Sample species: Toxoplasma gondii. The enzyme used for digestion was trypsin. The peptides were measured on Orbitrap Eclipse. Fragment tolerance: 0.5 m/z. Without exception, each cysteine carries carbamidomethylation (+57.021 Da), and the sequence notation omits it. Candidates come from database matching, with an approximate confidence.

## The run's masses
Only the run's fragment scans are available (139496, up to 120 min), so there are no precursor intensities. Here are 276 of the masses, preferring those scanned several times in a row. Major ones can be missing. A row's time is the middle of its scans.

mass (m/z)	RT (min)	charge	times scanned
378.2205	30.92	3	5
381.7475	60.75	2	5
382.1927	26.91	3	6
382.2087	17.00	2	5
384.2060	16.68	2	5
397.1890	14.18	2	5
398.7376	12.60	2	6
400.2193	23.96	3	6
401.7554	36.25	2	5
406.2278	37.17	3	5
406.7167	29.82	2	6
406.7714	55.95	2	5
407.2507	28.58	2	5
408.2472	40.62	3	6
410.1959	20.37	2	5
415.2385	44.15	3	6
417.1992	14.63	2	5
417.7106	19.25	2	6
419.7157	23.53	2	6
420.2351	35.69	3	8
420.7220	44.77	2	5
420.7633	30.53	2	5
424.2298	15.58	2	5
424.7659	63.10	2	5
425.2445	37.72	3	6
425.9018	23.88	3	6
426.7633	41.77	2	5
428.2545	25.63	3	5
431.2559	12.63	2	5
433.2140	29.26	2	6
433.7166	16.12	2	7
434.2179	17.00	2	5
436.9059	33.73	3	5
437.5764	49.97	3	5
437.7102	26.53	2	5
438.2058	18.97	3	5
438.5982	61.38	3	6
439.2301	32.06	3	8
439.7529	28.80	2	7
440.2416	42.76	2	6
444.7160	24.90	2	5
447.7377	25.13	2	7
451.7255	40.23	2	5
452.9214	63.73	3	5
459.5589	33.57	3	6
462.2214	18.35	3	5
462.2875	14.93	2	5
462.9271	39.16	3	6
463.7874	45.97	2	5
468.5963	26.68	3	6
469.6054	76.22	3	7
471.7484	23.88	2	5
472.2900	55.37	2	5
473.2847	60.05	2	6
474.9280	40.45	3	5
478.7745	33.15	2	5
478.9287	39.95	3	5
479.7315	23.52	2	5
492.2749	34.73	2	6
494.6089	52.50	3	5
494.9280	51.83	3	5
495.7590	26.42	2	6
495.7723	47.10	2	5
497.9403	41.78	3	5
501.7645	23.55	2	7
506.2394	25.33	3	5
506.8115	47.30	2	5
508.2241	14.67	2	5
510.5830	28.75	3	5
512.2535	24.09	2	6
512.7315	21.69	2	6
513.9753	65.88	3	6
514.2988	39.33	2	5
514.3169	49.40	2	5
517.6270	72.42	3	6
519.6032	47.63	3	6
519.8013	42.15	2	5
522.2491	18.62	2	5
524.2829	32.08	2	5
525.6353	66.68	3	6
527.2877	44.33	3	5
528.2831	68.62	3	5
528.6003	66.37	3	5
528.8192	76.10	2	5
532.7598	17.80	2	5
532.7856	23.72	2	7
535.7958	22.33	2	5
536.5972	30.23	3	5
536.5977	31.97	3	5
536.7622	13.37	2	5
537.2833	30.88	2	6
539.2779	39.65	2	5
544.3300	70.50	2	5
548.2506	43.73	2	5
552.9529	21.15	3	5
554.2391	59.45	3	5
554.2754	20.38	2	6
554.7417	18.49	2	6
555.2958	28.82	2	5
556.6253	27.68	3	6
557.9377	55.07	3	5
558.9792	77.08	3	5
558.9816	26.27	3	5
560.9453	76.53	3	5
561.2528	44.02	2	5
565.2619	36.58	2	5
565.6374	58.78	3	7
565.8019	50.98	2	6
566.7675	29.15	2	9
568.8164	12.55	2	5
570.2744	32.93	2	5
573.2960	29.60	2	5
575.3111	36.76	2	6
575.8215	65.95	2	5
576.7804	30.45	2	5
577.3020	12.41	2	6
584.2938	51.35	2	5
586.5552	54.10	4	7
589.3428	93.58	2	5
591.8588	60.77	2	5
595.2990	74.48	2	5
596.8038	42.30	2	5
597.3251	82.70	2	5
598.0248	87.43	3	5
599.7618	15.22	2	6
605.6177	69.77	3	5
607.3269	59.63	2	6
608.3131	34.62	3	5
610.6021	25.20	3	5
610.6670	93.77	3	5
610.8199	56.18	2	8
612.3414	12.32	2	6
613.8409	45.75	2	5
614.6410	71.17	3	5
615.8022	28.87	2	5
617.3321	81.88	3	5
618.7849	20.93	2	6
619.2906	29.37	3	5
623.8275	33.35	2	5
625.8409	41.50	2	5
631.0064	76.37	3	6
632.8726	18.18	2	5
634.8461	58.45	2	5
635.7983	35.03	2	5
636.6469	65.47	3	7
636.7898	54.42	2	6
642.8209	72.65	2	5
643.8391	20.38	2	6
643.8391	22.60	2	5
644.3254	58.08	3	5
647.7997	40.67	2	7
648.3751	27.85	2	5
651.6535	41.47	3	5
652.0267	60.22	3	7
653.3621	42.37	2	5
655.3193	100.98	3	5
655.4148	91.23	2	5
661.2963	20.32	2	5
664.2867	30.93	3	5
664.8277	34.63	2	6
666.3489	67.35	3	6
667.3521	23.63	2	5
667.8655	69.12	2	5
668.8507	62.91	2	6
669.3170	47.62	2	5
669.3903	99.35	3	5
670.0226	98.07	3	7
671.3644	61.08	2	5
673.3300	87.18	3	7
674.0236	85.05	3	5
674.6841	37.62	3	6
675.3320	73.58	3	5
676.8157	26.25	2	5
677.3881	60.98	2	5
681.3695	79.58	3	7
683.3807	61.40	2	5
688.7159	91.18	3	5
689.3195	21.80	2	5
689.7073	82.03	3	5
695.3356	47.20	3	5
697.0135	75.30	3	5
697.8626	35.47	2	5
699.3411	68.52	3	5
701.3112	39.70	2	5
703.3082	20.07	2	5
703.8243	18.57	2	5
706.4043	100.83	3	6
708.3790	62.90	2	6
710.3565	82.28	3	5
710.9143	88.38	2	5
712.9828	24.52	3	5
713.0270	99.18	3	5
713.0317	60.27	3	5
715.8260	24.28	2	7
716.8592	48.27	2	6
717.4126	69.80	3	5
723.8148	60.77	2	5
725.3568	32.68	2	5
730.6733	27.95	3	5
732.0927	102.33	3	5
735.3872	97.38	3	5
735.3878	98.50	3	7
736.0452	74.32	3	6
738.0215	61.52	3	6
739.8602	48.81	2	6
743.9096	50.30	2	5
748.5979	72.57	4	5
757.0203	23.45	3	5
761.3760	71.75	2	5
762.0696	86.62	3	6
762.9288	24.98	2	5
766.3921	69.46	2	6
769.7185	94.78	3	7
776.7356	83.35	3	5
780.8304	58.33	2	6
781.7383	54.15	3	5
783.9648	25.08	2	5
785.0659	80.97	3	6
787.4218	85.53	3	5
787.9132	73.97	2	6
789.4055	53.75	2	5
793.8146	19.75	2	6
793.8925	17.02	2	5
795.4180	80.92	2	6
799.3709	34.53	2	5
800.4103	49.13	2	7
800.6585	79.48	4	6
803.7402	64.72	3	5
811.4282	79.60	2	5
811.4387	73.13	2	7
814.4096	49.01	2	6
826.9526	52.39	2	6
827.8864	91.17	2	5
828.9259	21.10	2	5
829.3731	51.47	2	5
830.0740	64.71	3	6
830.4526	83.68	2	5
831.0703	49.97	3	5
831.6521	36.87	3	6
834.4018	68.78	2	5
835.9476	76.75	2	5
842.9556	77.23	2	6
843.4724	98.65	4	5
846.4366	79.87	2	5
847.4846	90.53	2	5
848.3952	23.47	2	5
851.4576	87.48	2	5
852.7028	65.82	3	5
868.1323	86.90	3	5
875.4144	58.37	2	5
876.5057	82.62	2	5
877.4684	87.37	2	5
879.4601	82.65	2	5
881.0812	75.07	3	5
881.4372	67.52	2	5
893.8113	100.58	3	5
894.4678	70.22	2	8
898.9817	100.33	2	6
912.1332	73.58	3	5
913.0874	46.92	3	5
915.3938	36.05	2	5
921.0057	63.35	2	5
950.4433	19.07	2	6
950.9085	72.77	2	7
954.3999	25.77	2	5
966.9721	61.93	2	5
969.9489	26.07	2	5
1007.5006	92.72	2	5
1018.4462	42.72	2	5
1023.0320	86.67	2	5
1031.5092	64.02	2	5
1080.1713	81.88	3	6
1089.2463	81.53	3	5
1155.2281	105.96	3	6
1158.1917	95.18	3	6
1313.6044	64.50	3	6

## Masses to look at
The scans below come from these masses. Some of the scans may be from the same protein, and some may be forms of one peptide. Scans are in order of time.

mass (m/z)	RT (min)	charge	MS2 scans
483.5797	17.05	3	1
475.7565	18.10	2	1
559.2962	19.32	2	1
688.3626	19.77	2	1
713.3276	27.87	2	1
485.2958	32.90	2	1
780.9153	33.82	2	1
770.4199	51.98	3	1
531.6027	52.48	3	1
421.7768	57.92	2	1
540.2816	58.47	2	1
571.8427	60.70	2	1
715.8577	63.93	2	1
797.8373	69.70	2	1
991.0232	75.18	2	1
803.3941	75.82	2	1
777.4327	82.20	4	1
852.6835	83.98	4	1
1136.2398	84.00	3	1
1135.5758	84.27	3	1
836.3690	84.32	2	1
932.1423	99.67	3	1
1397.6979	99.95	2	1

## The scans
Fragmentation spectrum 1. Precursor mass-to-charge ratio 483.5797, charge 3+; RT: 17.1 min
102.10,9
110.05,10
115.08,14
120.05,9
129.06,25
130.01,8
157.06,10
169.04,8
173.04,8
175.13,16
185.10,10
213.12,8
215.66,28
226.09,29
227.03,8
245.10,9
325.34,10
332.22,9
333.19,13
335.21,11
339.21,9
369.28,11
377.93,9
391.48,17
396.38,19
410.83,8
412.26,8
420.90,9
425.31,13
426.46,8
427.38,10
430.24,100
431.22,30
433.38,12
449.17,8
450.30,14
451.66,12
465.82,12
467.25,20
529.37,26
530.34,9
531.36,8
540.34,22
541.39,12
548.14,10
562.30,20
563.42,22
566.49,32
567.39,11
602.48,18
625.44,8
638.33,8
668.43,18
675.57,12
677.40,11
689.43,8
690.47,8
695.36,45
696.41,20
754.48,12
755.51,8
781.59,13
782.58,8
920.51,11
Peak identities:
| m/z | ion |
|---|---|
| 175.13 | y(1) |
| 333.19 | y(3) |
| 430.24 | y(4) |
| 215.66 | y(4)++ |
| 529.37 | y(5) |
| 754.48 | y(7) |
| 377.93 | y(7)++ |
| 115.08 | b(2) |
| 467.25 | b(6) |
| 566.49 | b(7) |
| 695.36 | b(8) |
| 920.51 | b(10) |
| 412.26 | y(4)-H2O |
| 449.17 | b(6)-H2O |
| 339.21 | b(8)-H2O++ |
| 110.05 | immonium H |
| 431.22 | y(4) iso1 |
| 530.34 | y(5) iso1 |
| 567.39 | b(7) iso1 |
Call: GGGHSAVEPQVPASR - confident

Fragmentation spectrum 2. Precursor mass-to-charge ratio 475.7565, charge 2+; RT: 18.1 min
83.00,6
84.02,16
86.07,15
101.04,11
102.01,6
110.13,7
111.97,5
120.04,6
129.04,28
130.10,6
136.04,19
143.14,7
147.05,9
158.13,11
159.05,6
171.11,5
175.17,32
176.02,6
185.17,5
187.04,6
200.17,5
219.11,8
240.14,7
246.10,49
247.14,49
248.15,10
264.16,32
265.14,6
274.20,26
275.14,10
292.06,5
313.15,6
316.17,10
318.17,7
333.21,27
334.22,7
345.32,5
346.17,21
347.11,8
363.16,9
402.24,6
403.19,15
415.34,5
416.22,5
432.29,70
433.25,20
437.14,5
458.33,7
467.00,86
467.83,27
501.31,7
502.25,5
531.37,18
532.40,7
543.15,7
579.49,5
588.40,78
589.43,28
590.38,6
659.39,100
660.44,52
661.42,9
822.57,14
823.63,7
Peak identities:
| m/z | ion |
|---|---|
| 175.17 | y(1) |
| 246.10 | y(2) |
| 333.21 | y(3) |
| 432.29 | y(4) |
| 531.37 | y(5) |
| 588.40 | y(6) |
| 659.39 | y(7) |
| 822.57 | y(8) |
| 292.06 | b(2) |
| 363.16 | b(3) |
| 158.13 | y(1)-NH3 |
| 316.17 | y(3)-NH3 |
| 415.34 | y(4)-NH3 |
| 274.20 | b(2)-H2O |
| 345.32 | b(3)-H2O |
| 346.17 | b(3)-NH3 |
| 402.24 | b(4)-H2O |
| 403.19 | b(4)-NH3 |
| 501.31 | b(5)-H2O |
| 101.04 | a(1) |
| 264.16 | a(2) |
| 467.00 | precursor-H2O++ |
| 136.04 | immonium Y |
| 433.25 | y(4) iso1 |
| 532.40 | y(5) iso1 |
| 589.43 | y(6) iso1 |
| 660.44 | y(7) iso1 |
| 823.63 | y(8) iso1 |
Call: QYAGVVSAR - confident

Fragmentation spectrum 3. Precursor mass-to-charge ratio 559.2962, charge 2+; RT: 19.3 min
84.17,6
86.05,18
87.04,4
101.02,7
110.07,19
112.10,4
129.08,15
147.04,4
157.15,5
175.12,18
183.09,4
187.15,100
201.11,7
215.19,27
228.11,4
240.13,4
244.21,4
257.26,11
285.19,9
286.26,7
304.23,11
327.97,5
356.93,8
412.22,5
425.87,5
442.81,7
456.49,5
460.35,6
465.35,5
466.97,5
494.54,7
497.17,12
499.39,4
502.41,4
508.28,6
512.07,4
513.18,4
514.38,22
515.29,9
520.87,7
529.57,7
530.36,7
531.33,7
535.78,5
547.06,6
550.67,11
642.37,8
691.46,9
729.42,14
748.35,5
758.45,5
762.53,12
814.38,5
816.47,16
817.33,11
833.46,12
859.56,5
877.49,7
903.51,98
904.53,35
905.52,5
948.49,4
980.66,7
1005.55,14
Peak identities:
| m/z | ion |
|---|---|
| 175.12 | y(1) |
| 304.23 | y(2) |
| 514.38 | y(4) |
| 642.37 | y(5) |
| 729.42 | y(6) |
| 816.47 | y(7) |
| 903.51 | y(8) |
| 215.19 | b(2) |
| 814.38 | b(8) |
| 157.15 | y(1)-H2O |
| 285.19 | b(3)-NH3 |
| 187.15 | a(2) |
| 550.67 | precursor-H2O++ |
| 86.05 | immonium L/I |
| 515.29 | y(4) iso1 |
| 817.33 | y(7) iso1 |
| 904.53 | y(8) iso1 |
Call: TLSSSQPLER - confident

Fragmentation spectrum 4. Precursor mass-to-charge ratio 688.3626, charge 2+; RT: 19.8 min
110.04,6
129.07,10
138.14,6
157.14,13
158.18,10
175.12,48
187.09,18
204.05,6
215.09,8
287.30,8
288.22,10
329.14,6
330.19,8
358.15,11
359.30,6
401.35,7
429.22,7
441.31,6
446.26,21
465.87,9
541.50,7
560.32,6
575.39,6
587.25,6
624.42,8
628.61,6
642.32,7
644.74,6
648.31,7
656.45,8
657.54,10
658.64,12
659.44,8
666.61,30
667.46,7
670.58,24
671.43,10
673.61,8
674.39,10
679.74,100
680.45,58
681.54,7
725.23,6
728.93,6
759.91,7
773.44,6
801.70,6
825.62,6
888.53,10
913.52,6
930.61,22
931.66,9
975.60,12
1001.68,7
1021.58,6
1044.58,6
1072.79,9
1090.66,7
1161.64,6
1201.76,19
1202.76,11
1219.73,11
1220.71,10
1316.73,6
Peak identities:
| m/z | ion |
|---|---|
| 175.12 | y(1) |
| 446.26 | y(4) |
| 575.39 | y(5) |
| 674.39 | y(6) |
| 888.53 | y(8) |
| 1090.66 | y(10) |
| 1219.73 | y(11) |
| 401.35 | b(7)++ |
| 930.61 | b(8) |
| 465.87 | b(8)++ |
| 1001.68 | b(9) |
| 1201.76 | b(11) |
| 157.14 | y(1)-H2O |
| 287.30 | y(2)-NH3 |
| 358.15 | y(3)-NH3 |
| 429.22 | y(4)-NH3 |
| 656.45 | y(6)-H2O |
| 913.52 | b(8)-NH3 |
| 129.07 | a(1) |
| 773.44 | a(7) |
| 1044.58 | a(10) |
| 679.74 | precursor-H2O++ |
| 931.66 | b(8) iso1 |
| 1202.76 | b(11) iso1 |
| 1220.71 | y(11) iso1 |
Call: RETTLTVEAAER - confident

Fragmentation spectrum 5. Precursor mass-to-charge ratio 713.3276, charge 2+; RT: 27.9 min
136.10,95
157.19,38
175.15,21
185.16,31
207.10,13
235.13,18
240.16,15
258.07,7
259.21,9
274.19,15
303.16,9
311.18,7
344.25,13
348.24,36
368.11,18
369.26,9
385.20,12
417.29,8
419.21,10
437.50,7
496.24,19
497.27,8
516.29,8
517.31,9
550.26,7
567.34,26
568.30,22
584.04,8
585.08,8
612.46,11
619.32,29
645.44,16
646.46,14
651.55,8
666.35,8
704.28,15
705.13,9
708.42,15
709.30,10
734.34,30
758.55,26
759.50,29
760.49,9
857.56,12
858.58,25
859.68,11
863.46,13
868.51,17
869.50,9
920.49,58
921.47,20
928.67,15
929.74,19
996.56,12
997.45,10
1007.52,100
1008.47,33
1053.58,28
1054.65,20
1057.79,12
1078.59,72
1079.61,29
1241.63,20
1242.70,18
Peak identities:
| m/z | ion |
|---|---|
| 175.15 | y(1) |
| 274.19 | y(2) |
| 619.32 | y(5) |
| 734.34 | y(6) |
| 863.46 | y(7) |
| 920.49 | y(8) |
| 1007.52 | y(9) |
| 1078.59 | y(10) |
| 1241.63 | y(11) |
| 185.16 | b(2) |
| 348.24 | b(3) |
| 419.21 | b(4) |
| 157.19 | a(2) |
| 704.28 | precursor-H2O++ |
| 136.10 | immonium Y |
| 921.47 | y(8) iso1 |
| 1008.47 | y(9) iso1 |
| 1079.61 | y(10) iso1 |
| 1242.70 | y(11) iso1 |
Call: ALYASGEDSEEVR - confident

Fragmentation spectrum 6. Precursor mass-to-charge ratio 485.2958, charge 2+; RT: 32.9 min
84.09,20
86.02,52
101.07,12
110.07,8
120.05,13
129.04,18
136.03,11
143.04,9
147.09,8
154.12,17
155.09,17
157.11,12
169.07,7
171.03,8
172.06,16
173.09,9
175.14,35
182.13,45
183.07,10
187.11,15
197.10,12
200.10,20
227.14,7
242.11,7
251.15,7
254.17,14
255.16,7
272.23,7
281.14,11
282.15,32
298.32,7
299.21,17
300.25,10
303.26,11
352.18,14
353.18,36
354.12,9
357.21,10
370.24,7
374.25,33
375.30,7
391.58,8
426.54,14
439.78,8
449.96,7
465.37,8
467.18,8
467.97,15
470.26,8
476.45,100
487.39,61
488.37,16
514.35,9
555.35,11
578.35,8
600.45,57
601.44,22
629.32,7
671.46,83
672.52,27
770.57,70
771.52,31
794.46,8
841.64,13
Peak identities:
| m/z | ion |
|---|---|
| 175.14 | y(1) |
| 303.26 | y(2) |
| 374.25 | y(3) |
| 487.39 | y(4) |
| 600.45 | y(5) |
| 671.46 | y(6) |
| 770.57 | y(7) |
| 841.64 | y(8) |
| 200.10 | b(2) |
| 299.21 | b(3) |
| 370.24 | b(4) |
| 157.11 | y(1)-H2O |
| 357.21 | y(3)-NH3 |
| 182.13 | b(2)-H2O |
| 281.14 | b(3)-H2O |
| 282.15 | b(3)-NH3 |
| 352.18 | b(4)-H2O |
| 353.18 | b(4)-NH3 |
| 465.37 | b(5)-H2O |
| 578.35 | b(6)-H2O |
| 101.07 | a(1) |
| 172.06 | a(2) |
| 476.45 | precursor-H2O++ |
| 86.02 | immonium L/I |
| 354.12 | b(4)-NH3 iso1 |
| 375.30 | y(3) iso1 |
| 488.37 | y(4) iso1 |
| 601.44 | y(5) iso1 |
| 672.52 | y(6) iso1 |
| 771.52 | y(7) iso1 |
Call: QAVALLAQR - confident

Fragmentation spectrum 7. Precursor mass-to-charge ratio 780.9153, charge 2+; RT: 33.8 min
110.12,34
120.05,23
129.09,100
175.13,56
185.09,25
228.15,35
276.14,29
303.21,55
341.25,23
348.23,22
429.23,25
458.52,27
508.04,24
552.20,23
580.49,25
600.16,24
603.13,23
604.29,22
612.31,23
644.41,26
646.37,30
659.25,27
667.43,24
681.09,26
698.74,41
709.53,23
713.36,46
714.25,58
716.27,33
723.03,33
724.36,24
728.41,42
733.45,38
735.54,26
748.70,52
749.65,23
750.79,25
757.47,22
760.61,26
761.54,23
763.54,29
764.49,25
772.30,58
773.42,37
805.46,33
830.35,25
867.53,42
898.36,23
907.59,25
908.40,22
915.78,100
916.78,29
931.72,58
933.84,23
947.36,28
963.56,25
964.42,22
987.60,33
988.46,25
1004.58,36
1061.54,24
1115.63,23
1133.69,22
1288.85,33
Peak identities:
| m/z | ion |
|---|---|
| 175.13 | y(1) |
| 303.21 | y(2) |
| 646.37 | y(5) |
| 733.45 | y(6) |
| 1004.58 | y(9) |
| 681.09 | y(12)++ |
| 724.36 | y(13)++ |
| 429.23 | b(4) |
| 757.47 | b(7) |
| 458.52 | b(9)++ or y(8)-H2O++ |
| 1115.63 | y(10)-NH3 or a(11) |
| 772.30 | precursor-H2O++ |
Call: LSLDKAEASLDDKR - confident

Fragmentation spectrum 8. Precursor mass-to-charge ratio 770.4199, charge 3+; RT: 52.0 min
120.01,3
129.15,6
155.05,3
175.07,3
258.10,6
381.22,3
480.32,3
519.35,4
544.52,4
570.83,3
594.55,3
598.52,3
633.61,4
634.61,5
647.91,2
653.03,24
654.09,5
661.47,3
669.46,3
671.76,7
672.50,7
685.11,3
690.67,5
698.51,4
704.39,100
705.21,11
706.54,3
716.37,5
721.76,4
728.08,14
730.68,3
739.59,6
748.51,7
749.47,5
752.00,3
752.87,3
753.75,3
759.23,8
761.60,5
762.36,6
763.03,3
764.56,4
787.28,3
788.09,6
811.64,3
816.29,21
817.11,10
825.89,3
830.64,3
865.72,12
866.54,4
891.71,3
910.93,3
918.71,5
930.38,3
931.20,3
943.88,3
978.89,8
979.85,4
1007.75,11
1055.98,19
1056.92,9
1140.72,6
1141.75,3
Peak identities:
| m/z | ion |
|---|---|
| 175.07 | y(1) |
| 669.46 | y(6) |
| 598.52 | y(12)++ |
| 759.23 | y(15)++ |
| 816.29 | y(17)++ |
| 865.72 | y(18)++ |
| 978.89 | y(20)++ |
| 653.03 | y(20)+++ |
| 1055.98 | y(22)++ |
| 704.39 | y(22)+++ |
| 728.08 | y(23)+++ |
| 129.15 | b(2) |
Call: GAAPGPEVGGHIAGTPASILGRPAR - confident

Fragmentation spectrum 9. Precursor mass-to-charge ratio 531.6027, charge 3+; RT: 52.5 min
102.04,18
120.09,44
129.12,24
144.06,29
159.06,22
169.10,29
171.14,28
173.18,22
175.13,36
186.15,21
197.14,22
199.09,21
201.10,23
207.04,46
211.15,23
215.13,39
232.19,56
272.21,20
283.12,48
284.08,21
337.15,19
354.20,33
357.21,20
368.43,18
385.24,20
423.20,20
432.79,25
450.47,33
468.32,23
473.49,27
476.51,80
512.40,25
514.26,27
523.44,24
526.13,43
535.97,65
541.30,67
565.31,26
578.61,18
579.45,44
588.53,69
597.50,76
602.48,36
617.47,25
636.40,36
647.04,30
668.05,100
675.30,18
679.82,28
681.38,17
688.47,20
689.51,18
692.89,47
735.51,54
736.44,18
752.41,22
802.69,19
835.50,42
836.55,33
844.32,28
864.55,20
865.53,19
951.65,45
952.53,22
Peak identities:
| m/z | ion |
|---|---|
| 175.13 | y(1) |
| 450.47 | y(3) |
| 565.31 | y(4) |
| 735.51 | y(6) |
| 368.43 | y(6)++ |
| 864.55 | y(7) |
| 432.79 | y(7)++ |
| 951.65 | y(8) |
| 476.51 | y(8)++ |
| 597.50 | y(10)++ |
| 647.04 | y(11)++ |
| 636.40 | b(12)++ |
| 169.10 | b(2)-H2O |
| 120.09 | immonium F |
| 736.44 | y(6) iso1 |
| 952.53 | y(8) iso1 |
Call: EGNVEISEGLDKFR - confident

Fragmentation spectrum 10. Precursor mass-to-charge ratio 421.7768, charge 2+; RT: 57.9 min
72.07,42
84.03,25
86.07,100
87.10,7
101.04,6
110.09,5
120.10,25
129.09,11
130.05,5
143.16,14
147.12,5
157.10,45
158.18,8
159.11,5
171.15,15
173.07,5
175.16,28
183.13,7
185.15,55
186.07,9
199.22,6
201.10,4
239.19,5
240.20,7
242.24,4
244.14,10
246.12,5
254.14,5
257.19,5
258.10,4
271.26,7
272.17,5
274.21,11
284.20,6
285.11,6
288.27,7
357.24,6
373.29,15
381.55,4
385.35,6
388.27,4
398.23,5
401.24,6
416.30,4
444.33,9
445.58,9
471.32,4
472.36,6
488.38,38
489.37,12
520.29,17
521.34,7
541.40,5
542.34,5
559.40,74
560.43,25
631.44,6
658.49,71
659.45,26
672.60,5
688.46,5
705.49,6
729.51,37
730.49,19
Peak identities:
| m/z | ion |
|---|---|
| 175.16 | y(1) |
| 288.27 | y(2) |
| 401.24 | y(3) |
| 488.38 | y(4) |
| 559.40 | y(5) |
| 658.49 | y(6) |
| 729.51 | y(7) |
| 185.15 | b(2) |
| 284.20 | b(3) |
| 471.32 | y(4)-NH3 |
| 541.40 | y(5)-H2O |
| 157.10 | a(2) |
| 72.07 | immonium V |
| 489.37 | y(4) iso1 |
| 560.43 | y(5) iso1 |
| 659.45 | y(6) iso1 |
| 730.49 | y(7) iso1 |
Call: LAVASLLR - confident

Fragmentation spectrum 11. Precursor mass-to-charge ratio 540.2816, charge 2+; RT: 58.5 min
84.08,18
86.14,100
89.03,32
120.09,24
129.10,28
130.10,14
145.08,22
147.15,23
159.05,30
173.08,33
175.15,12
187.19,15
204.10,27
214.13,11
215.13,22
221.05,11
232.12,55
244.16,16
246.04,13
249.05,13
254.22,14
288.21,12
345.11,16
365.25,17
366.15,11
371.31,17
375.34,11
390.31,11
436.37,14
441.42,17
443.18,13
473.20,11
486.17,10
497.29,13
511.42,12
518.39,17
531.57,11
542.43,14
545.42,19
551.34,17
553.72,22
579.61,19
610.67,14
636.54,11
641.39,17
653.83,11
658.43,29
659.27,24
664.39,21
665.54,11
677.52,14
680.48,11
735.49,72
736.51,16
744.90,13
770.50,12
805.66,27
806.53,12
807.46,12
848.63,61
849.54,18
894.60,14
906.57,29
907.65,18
Peak identities:
| m/z | ion |
|---|---|
| 147.15 | y(1) |
| 365.25 | y(3) |
| 436.37 | y(4) |
| 551.34 | y(5) |
| 664.39 | y(6) |
| 735.49 | y(7) |
| 848.63 | y(8) |
| 232.12 | b(2) |
| 345.11 | b(3) |
| 129.10 | y(1)-H2O |
| 214.13 | b(2)-H2O |
| 204.10 | a(2) |
| 531.57 | precursor-H2O++ |
| 86.14 | immonium L/I |
| 120.09 | immonium F |
| 665.54 | y(6) iso1 |
| 736.51 | y(7) iso1 |
| 849.54 | y(8) iso1 |
Call: ACLAIDAFAK - confident

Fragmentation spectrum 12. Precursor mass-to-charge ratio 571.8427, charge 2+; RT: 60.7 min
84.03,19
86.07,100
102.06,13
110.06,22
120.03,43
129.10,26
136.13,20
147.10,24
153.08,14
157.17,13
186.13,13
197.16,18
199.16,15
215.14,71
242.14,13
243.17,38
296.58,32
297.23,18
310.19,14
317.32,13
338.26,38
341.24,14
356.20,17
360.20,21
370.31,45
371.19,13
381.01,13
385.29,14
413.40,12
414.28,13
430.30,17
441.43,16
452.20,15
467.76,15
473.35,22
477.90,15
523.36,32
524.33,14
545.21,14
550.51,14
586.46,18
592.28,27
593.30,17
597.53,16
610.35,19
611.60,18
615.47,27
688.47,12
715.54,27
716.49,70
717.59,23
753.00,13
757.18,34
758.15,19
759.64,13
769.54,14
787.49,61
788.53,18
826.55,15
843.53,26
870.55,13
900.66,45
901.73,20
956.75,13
Peak identities:
| m/z | ion |
|---|---|
| 147.10 | y(1) |
| 317.32 | y(3) |
| 430.30 | y(4) |
| 615.47 | y(6) |
| 716.49 | y(7) |
| 787.49 | y(8) |
| 900.66 | y(9) |
| 243.17 | b(2) |
| 356.20 | b(3) |
| 826.55 | b(8) |
| 129.10 | y(1)-H2O |
| 769.54 | y(8)-H2O |
| 338.26 | b(3)-H2O |
| 102.06 | a(1) |
| 215.14 | a(2) |
| 86.07 | immonium L/I |
| 717.59 | y(7) iso1 |
| 788.53 | y(8) iso1 |
| 901.73 | y(9) iso1 |
Call: ELLATGQLGLK - confident

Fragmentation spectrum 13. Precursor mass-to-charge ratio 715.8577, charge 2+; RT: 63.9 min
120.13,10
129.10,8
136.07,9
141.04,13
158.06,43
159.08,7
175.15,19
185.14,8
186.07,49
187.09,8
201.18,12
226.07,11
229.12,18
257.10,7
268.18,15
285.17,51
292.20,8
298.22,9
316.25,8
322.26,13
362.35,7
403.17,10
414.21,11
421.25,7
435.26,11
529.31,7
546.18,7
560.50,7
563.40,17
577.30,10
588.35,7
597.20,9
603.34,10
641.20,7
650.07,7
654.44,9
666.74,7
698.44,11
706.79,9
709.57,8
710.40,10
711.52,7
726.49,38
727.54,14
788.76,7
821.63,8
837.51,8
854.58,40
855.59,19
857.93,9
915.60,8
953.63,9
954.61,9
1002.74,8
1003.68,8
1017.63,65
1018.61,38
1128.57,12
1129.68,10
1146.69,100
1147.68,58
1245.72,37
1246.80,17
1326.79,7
Peak identities:
| m/z | ion |
|---|---|
| 175.15 | y(1) |
| 322.26 | y(2) |
| 435.26 | y(3) |
| 563.40 | y(4) |
| 726.49 | y(5) |
| 854.58 | y(6) |
| 1017.63 | y(7) |
| 1146.69 | y(8) |
| 1245.72 | y(9) |
| 186.07 | b(2) |
| 285.17 | b(3) |
| 414.21 | b(4) |
| 577.30 | b(5) |
| 837.51 | y(6)-NH3 |
| 1128.57 | y(8)-H2O |
| 650.07 | y(10)-H2O++ |
| 268.18 | b(3)-NH3 |
| 560.50 | b(5)-NH3 |
| 158.06 | a(2) |
| 257.10 | a(3) |
| 706.79 | precursor-H2O++ |
| 120.13 | immonium F |
| 136.07 | immonium Y |
| 727.54 | y(5) iso1 |
| 855.59 | y(6) iso1 |
| 1018.61 | y(7) iso1 |
| 1129.68 | y(8)-H2O iso1 |
| 1147.68 | y(8) iso1 |
| 1246.80 | y(9) iso1 |
Call: NAVEYQYQLFR - confident

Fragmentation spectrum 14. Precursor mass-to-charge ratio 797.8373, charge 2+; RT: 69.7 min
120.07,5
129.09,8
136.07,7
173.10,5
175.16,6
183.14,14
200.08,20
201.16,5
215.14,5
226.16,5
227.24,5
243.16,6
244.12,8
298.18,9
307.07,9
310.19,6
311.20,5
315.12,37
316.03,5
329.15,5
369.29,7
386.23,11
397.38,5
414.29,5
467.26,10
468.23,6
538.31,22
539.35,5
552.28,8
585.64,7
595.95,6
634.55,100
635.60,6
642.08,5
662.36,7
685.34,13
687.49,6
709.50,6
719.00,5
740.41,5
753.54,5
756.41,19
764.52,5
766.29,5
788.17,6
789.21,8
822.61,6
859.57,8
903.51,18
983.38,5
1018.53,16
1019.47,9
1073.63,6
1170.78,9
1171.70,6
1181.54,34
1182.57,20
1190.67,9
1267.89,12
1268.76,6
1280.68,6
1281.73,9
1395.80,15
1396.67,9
Peak identities:
| m/z | ion |
|---|---|
| 307.07 | y(2) |
| 467.26 | y(3) |
| 538.31 | y(4) |
| 685.34 | y(5) |
| 756.41 | y(6) |
| 903.51 | y(7) |
| 1018.53 | y(8) |
| 1181.54 | y(9) |
| 1280.68 | y(10) |
| 1395.80 | y(11) |
| 200.08 | b(2) |
| 315.12 | b(3) |
| 414.29 | b(4) |
| 129.09 | y(1)-H2O |
| 183.14 | b(2)-NH3 |
| 298.18 | b(3)-NH3 |
| 397.38 | b(4)-NH3 |
| 386.23 | a(4) |
| 789.21 | precursor-H2O++ |
| 120.07 | immonium F |
| 136.07 | immonium Y |
| 539.35 | y(4) iso1 |
| 1019.47 | y(8) iso1 |
| 1182.57 | y(9) iso1 |
| 1396.67 | y(11) iso1 |
Call: AQDVYDFAFACCK - confident

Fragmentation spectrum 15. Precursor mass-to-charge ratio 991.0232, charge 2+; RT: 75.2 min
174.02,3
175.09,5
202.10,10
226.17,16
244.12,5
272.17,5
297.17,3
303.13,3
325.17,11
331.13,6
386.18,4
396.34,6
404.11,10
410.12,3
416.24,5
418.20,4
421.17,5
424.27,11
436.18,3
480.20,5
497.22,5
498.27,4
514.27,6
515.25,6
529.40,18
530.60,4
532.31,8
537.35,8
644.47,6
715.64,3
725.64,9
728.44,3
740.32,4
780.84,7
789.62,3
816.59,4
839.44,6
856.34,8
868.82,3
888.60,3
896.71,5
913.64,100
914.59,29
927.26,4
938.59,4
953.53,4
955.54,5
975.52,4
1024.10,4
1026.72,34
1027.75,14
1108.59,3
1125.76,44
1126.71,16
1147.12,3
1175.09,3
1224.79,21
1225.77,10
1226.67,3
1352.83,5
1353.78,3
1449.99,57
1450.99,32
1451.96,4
Peak identities:
| m/z | ion |
|---|---|
| 175.09 | y(1) |
| 303.13 | y(2) |
| 416.24 | y(3) |
| 529.40 | y(4) |
| 644.47 | y(5) |
| 715.64 | y(6) |
| 816.59 | y(7) |
| 913.64 | y(8) |
| 1026.72 | y(9) |
| 1125.76 | y(10) |
| 1224.79 | y(11) |
| 1352.83 | y(12) |
| 1449.99 | y(13) |
| 725.64 | y(13)++ |
| 789.62 | y(14)++ |
| 202.10 | b(2) |
| 404.11 | b(4) |
| 532.31 | b(5) |
| 856.34 | b(8) |
| 955.54 | b(9) |
| 272.17 | b(3)-NH3 |
| 386.18 | b(4)-H2O |
| 514.27 | b(5)-H2O |
| 740.32 | b(7)-NH3 |
| 839.44 | b(8)-NH3 |
| 938.59 | b(9)-NH3 |
| 174.02 | a(2) |
| 530.60 | y(4) iso1 |
| 914.59 | y(8) iso1 |
| 1027.75 | y(9) iso1 |
| 1126.71 | y(10) iso1 |
| 1225.77 | y(11) iso1 |
| 1353.78 | y(12) iso1 |
| 1450.99 | y(13) iso1 |
Call: NSSDQPQVVIPTADLIQR - confident

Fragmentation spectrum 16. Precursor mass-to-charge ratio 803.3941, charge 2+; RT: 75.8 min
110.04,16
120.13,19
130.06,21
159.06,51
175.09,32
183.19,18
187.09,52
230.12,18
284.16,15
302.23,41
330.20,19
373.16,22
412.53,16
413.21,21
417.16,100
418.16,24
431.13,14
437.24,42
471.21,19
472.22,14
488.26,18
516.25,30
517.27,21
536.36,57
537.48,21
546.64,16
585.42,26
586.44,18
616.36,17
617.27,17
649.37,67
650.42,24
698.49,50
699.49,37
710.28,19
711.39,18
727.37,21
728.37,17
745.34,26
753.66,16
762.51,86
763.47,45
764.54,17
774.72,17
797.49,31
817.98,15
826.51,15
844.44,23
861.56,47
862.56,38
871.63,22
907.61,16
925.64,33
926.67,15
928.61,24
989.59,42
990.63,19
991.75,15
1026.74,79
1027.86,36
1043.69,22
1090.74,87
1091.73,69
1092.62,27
Peak identities:
| m/z | ion |
|---|---|
| 175.09 | y(1) |
| 437.24 | y(3) |
| 536.36 | y(4) |
| 649.37 | y(5) |
| 762.51 | y(6) |
| 861.56 | y(7) |
| 989.59 | y(8) |
| 1090.74 | y(9) |
| 187.09 | b(2) |
| 302.23 | b(3) |
| 417.16 | b(4) |
| 516.25 | b(5) |
| 617.27 | b(6) |
| 745.34 | b(7) |
| 844.44 | b(8) |
| 284.16 | b(3)-H2O |
| 727.37 | b(7)-H2O |
| 159.06 | a(2) |
| 488.26 | a(5) |
| 418.16 | b(4) iso1 |
| 537.48 | y(4) iso1 |
| 650.42 | y(5) iso1 |
| 763.47 | y(6) iso1 |
| 990.63 | y(8) iso1 |
| 1091.73 | y(9) iso1 |
Call: DADDVTQVLLVM[Oxidation]DR - confident

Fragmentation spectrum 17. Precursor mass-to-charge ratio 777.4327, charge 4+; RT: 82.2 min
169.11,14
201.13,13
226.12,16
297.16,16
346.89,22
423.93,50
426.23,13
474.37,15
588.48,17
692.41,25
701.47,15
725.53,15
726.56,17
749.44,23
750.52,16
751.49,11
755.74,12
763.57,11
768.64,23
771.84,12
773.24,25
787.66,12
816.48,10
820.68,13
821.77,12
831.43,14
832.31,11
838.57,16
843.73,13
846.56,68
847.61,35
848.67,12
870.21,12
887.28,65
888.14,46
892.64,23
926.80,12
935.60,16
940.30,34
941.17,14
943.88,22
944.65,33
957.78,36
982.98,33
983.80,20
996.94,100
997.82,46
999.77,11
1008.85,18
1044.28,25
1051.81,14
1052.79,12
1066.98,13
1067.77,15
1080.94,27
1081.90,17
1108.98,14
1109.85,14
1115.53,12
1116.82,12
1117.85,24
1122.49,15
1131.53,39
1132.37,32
Peak identities:
| m/z | ion |
|---|---|
| 692.41 | y(6) |
| 346.89 | y(6)++ |
| 749.44 | y(7) |
| 846.56 | y(8) |
| 423.93 | y(8)++ |
| 474.37 | y(9)++ |
| 1115.53 | y(11) |
| 957.78 | y(18)++ |
| 1051.81 | y(20)++ |
| 201.13 | b(2) |
| 892.64 | b(8) |
| 940.30 | b(17)++ |
| 996.94 | b(18)++ |
| 1080.94 | b(20)++ |
| 1131.53 | b(21)++ |
| 944.65 | b(27)+++ |
| 773.24 | precursor-H2O++++ |
| 847.61 | y(8) iso1 |
Call: SLDRPPILLSTPTRPSFLPATPGPGVYTR - fairly confident

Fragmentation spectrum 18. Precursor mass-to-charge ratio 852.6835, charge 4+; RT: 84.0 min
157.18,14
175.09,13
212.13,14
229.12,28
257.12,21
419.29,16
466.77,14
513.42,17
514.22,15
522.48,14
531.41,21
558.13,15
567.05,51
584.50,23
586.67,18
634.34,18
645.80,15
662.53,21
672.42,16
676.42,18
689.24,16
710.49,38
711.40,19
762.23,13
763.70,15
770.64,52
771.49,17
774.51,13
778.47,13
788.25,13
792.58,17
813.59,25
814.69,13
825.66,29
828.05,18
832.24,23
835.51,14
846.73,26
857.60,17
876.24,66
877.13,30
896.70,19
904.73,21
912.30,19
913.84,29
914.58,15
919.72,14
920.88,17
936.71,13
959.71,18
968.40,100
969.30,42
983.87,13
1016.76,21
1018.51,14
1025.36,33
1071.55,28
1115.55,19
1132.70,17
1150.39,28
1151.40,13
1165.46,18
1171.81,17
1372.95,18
Peak identities:
| m/z | ion |
|---|---|
| 175.09 | y(1) |
| 419.29 | y(3) |
| 676.42 | y(6) |
| 813.59 | y(7) |
| 1171.81 | y(11) |
| 586.67 | y(11)++ |
| 770.64 | y(15)++ |
| 876.24 | y(17)++ |
| 919.72 | y(18)++ |
| 968.40 | y(19)++ |
| 1025.36 | y(20)++ |
| 825.66 | y(24)+++ |
| 634.34 | b(6) |
| 1132.70 | b(11) |
| 567.05 | b(11)++ |
| 1018.51 | b(20)++ |
| 1115.55 | b(11)-NH3 |
| 157.18 | y(1)-H2O or b(3)++ |
| 814.69 | y(7) iso1 |
Call: QPSSFSPDSQALLNPSPNPATVTSAVHASVPFR as its M+1 isotope - fairly confident

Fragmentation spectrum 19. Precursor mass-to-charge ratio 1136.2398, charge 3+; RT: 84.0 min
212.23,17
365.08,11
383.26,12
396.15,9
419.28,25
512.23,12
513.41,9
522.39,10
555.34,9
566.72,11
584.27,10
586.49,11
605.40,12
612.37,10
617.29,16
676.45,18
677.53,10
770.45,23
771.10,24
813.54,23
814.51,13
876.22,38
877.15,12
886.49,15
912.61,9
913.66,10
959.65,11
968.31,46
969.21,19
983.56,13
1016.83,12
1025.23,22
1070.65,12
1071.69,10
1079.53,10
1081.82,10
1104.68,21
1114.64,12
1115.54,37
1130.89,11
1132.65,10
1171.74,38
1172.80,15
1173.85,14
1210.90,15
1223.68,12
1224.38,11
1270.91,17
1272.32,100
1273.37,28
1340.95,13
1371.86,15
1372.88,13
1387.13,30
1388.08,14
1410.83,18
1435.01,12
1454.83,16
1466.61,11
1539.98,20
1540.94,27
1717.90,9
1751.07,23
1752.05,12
Peak identities:
| m/z | ion |
|---|---|
| 419.28 | y(3) |
| 605.40 | y(5) |
| 676.45 | y(6) |
| 813.54 | y(7) |
| 912.61 | y(8) |
| 983.56 | y(9) |
| 1070.65 | y(10) |
| 1171.74 | y(11) |
| 586.49 | y(11)++ |
| 1270.91 | y(12) |
| 1371.86 | y(13) |
| 1539.98 | y(15) |
| 1751.07 | y(17) |
| 876.22 | y(17)++ |
| 968.31 | y(19)++ |
| 1025.23 | y(20)++ |
| 1081.82 | y(21)++ |
| 1387.13 | y(27)++ |
| 1132.65 | b(11) |
| 1272.32 | y(25)-H2O++ |
| 383.26 | b(4)-NH3 |
| 617.29 | b(6)-NH3 |
| 1114.64 | b(11)-H2O |
| 1115.54 | b(11)-NH3 |
| 1454.83 | b(14)-H2O |
| 677.53 | y(6) iso1 |
| 814.51 | y(7) iso1 |
| 1071.69 | y(10) iso1 |
| 1172.80 | y(11) iso1 |
| 1372.88 | y(13) iso1 |
| 1752.05 | y(17) iso1 |
Call: QPSSFSPDSQALLNPSPNPATVTSAVHASVPFR - confident

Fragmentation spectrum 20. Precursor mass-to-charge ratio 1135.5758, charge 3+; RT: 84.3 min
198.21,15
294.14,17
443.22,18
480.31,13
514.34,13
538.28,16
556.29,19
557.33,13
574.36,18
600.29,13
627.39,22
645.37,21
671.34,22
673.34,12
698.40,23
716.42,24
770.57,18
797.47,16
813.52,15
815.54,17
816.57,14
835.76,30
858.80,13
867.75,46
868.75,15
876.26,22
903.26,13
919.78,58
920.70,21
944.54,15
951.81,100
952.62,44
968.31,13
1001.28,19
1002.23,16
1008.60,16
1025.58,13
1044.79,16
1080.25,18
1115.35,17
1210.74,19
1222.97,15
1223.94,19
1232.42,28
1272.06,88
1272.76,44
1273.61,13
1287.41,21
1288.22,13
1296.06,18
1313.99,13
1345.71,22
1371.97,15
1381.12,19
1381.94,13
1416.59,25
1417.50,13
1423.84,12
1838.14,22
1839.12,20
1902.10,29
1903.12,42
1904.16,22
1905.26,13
Peak identities:
| m/z | ion |
|---|---|
| 294.14 | y(2) |
| 1008.60 | y(8) |
| 867.75 | y(15)++ |
| 903.26 | y(16)++ |
| 1902.10 | y(17) |
| 951.81 | y(17)++ |
| 1001.28 | y(18)++ |
| 1044.79 | y(19)++ |
| 1080.25 | y(20)++ |
| 1296.06 | y(24)++ |
| 1381.12 | y(26)++ |
| 1416.59 | y(27)++ |
| 944.54 | y(27)+++ |
| 574.36 | b(7) |
| 645.37 | b(8) |
| 716.42 | b(9) |
| 815.54 | b(10) |
| 1371.97 | y(26)-H2O++ |
| 198.21 | b(3)-H2O |
| 443.22 | b(6)-H2O |
| 556.29 | b(7)-H2O |
| 627.39 | b(8)-H2O |
| 698.40 | b(9)-H2O |
| 797.47 | b(10)-H2O |
| 876.26 | b(20)-H2O++ |
| 1903.12 | y(17) iso1 |
Call: GSASSALAAVQSSEASVPAPVDSTLLKEEQSLM[Oxidation]K - fairly confident

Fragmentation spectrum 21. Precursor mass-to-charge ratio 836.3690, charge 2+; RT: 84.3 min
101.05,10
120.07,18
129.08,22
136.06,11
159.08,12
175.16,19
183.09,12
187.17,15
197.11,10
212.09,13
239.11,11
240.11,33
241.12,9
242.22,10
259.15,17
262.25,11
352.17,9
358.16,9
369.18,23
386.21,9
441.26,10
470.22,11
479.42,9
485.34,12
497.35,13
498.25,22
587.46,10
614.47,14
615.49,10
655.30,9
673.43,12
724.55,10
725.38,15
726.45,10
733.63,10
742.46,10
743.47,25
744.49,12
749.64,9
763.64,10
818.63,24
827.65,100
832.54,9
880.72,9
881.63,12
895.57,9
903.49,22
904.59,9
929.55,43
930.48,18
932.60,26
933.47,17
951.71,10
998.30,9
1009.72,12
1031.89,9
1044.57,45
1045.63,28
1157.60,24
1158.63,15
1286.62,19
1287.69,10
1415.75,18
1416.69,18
Peak identities:
| m/z | ion |
|---|---|
| 175.16 | y(1) |
| 485.34 | y(3) |
| 614.47 | y(4) |
| 929.55 | y(6) |
| 1044.57 | y(7) |
| 1157.60 | y(8) |
| 1286.62 | y(9) |
| 1415.75 | y(10) |
| 386.21 | b(3) |
| 240.11 | b(2)-NH3 |
| 369.18 | b(3)-NH3 |
| 497.35 | b(4)-H2O |
| 498.25 | b(4)-NH3 |
| 725.38 | b(6)-H2O |
| 743.47 | y(5) or b(6) |
| 827.65 | precursor-H2O++ |
| 120.07 | immonium F |
| 136.06 | immonium Y |
| 159.08 | immonium W |
| 930.48 | y(6) iso1 |
| 1045.63 | y(7) iso1 |
| 1158.63 | y(8) iso1 |
| 1287.69 | y(9) iso1 |
| 1416.69 | y(10) iso1 |
Call: QQEELDWEEYFR - confident

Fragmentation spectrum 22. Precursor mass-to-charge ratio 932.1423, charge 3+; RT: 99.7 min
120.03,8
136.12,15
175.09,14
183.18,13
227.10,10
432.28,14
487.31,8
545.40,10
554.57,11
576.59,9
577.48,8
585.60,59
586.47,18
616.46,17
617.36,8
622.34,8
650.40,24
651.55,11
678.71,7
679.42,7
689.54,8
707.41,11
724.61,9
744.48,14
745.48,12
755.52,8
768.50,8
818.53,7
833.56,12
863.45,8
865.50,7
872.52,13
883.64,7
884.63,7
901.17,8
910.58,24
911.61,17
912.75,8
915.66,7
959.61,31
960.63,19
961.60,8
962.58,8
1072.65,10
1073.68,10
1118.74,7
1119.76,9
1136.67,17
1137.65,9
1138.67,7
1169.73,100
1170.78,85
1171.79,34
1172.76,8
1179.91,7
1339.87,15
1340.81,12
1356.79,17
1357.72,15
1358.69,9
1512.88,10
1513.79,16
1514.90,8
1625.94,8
Peak identities:
| m/z | ion |
|---|---|
| 175.09 | y(1) |
| 432.28 | y(3) |
| 545.40 | y(4) |
| 616.46 | y(5) |
| 744.48 | y(6) |
| 872.52 | y(7) |
| 959.61 | y(8) |
| 1072.65 | y(9) |
| 1169.73 | y(10) |
| 585.60 | y(10)++ |
| 1339.87 | y(12) |
| 487.31 | b(4) |
| 650.40 | b(5) |
| 910.58 | b(7) |
| 1136.67 | b(9) |
| 1356.79 | b(11) |
| 1512.88 | b(13) |
| 1625.94 | b(14) |
| 1118.74 | b(9)-H2O |
| 622.34 | a(5) |
| 136.12 | immonium Y |
| 617.36 | y(5) iso1 |
| 651.55 | b(5) iso1 |
| 911.61 | b(7) iso1 |
| 960.63 | y(8) iso1 |
| 1137.65 | b(9) iso1 |
| 1170.78 | y(10) iso1 |
| 1340.81 | y(12) iso1 |
| 1357.72 | b(11) iso1 |
Call: FPELYPYPEYGVGLPLSQQAIQER - confident

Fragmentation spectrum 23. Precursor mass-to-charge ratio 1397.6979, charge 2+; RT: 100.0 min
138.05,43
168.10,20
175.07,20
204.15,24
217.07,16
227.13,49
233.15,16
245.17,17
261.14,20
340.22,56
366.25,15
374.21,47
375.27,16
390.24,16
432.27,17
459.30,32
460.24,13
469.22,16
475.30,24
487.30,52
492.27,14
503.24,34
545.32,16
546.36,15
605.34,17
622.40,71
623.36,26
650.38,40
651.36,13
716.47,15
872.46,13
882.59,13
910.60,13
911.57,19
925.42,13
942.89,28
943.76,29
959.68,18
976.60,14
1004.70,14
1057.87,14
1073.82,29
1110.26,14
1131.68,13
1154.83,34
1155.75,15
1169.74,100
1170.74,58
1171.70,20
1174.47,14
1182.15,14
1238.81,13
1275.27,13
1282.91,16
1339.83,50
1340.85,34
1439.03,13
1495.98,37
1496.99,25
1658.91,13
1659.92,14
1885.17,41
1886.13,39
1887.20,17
Same neutral mass as scan 22, in a different charge state and at about the same time. Recurring here: scan 22's b(7), y(1), y(3), y(4), y(7), y(8), y(10) and y(12).
Peak identities:
| m/z | ion |
|---|---|
| 175.07 | y(1) |
| 432.27 | y(3) |
| 545.32 | y(4) |
| 872.46 | y(7) |
| 959.68 | y(8) |
| 1169.74 | y(10) |
| 1282.91 | y(11) |
| 1339.83 | y(12) |
| 1439.03 | y(13) |
| 1495.98 | y(14) |
| 1658.91 | y(15) |
| 1885.17 | y(17) |
| 1154.83 | y(20)++ |
| 245.17 | b(2) |
| 374.21 | b(3) |
| 487.30 | b(4) |
| 650.38 | b(5) |
| 910.60 | b(7) |
| 227.13 | b(2)-H2O |
| 469.22 | b(4)-H2O |
| 217.07 | a(2) |
| 459.30 | a(4) |
| 622.40 | a(5) |
| 882.59 | a(7) |
| 375.27 | b(3) iso1 |
| 651.36 | b(5) iso1 |
| 1170.74 | y(10) iso1 |
| 1340.85 | y(12) iso1 |
| 1496.99 | y(14) iso1 |
| 1659.92 | y(15) iso1 |
| 1886.13 | y(17) iso1 |
Call: FPELYPYPEYGVGLPLSQQAIQER - fairly confident

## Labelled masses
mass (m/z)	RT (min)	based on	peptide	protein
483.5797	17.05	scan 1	GGGHSAVEPQVPASR	Uncharacterized protein (S8GEN9)
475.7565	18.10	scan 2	QYAGVVSAR	Uncharacterized protein (S8GEN9)
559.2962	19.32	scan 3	TLSSSQPLER	Uncharacterized protein (S8GEN9)
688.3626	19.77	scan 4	RETTLTVEAAER	Uncharacterized protein (S8GEN9)
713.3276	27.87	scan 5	ALYASGEDSEEVR	Uncharacterized protein (S8GEN9)
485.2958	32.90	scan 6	QAVALLAQR	Uncharacterized protein (S8GEN9)
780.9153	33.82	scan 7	LSLDKAEASLDDKR	Uncharacterized protein (S8GEN9)
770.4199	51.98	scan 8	GAAPGPEVGGHIAGTPASILGRPAR	Uncharacterized protein (S8GEN9)
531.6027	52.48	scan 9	EGNVEISEGLDKFR	Uncharacterized protein (S8GEN9)
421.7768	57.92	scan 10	LAVASLLR	Uncharacterized protein (S8GEN9)
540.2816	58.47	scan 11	ACLAIDAFAK	Uncharacterized protein (S8GEN9)
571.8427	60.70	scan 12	ELLATGQLGLK	Uncharacterized protein (S8GEN9)
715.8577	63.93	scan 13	NAVEYQYQLFR	Uncharacterized protein (S8GEN9)
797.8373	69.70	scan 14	AQDVYDFAFACCK	Uncharacterized protein (S8GEN9)
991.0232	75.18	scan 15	NSSDQPQVVIPTADLIQR	Uncharacterized protein (S8GEN9)
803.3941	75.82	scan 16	DADDVTQVLLVM[Oxidation]DR	Uncharacterized protein (S8GEN9)
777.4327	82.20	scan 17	SLDRPPILLSTPTRPSFLPATPGPGVYTR	Uncharacterized protein (S8GEN9)
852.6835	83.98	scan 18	QPSSFSPDSQALLNPSPNPATVTSAVHASVPFR as its M+1 isotope	Uncharacterized protein (S8GEN9)
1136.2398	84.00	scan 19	QPSSFSPDSQALLNPSPNPATVTSAVHASVPFR	Uncharacterized protein (S8GEN9)
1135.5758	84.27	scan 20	GSASSALAAVQSSEASVPAPVDSTLLKEEQSLM[Oxidation]K	Uncharacterized protein (S8GEN9)
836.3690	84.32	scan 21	QQEELDWEEYFR	Uncharacterized protein (S8GEN9)
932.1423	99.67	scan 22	FPELYPYPEYGVGLPLSQQAIQER	Uncharacterized protein (S8GEN9)
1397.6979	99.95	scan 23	FPELYPYPEYGVGLPLSQQAIQER	Uncharacterized protein (S8GEN9)

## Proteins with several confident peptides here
- Scans 1, 2, 3, 4, 5, 6, 7, 8, 9, 10, 11, 12, 13, 14, 15, 16, 17, 18, 19, 20, 21, 22 and 23: 21 peptides of Uncharacterized protein (TGME49_223780, S8GEN9). These scans cover residues 218-250, 321-335, 403-451, 542-566, 687-699, 759-766, 792-815, 823-856, 862-873, 904-912, 1023-1034, 1102-1111, 1127-1140, 1210-1220, 1223-1235, 1383-1392, 1410-1423, 1447-1460 and 1588-1605 of its 1881 residues.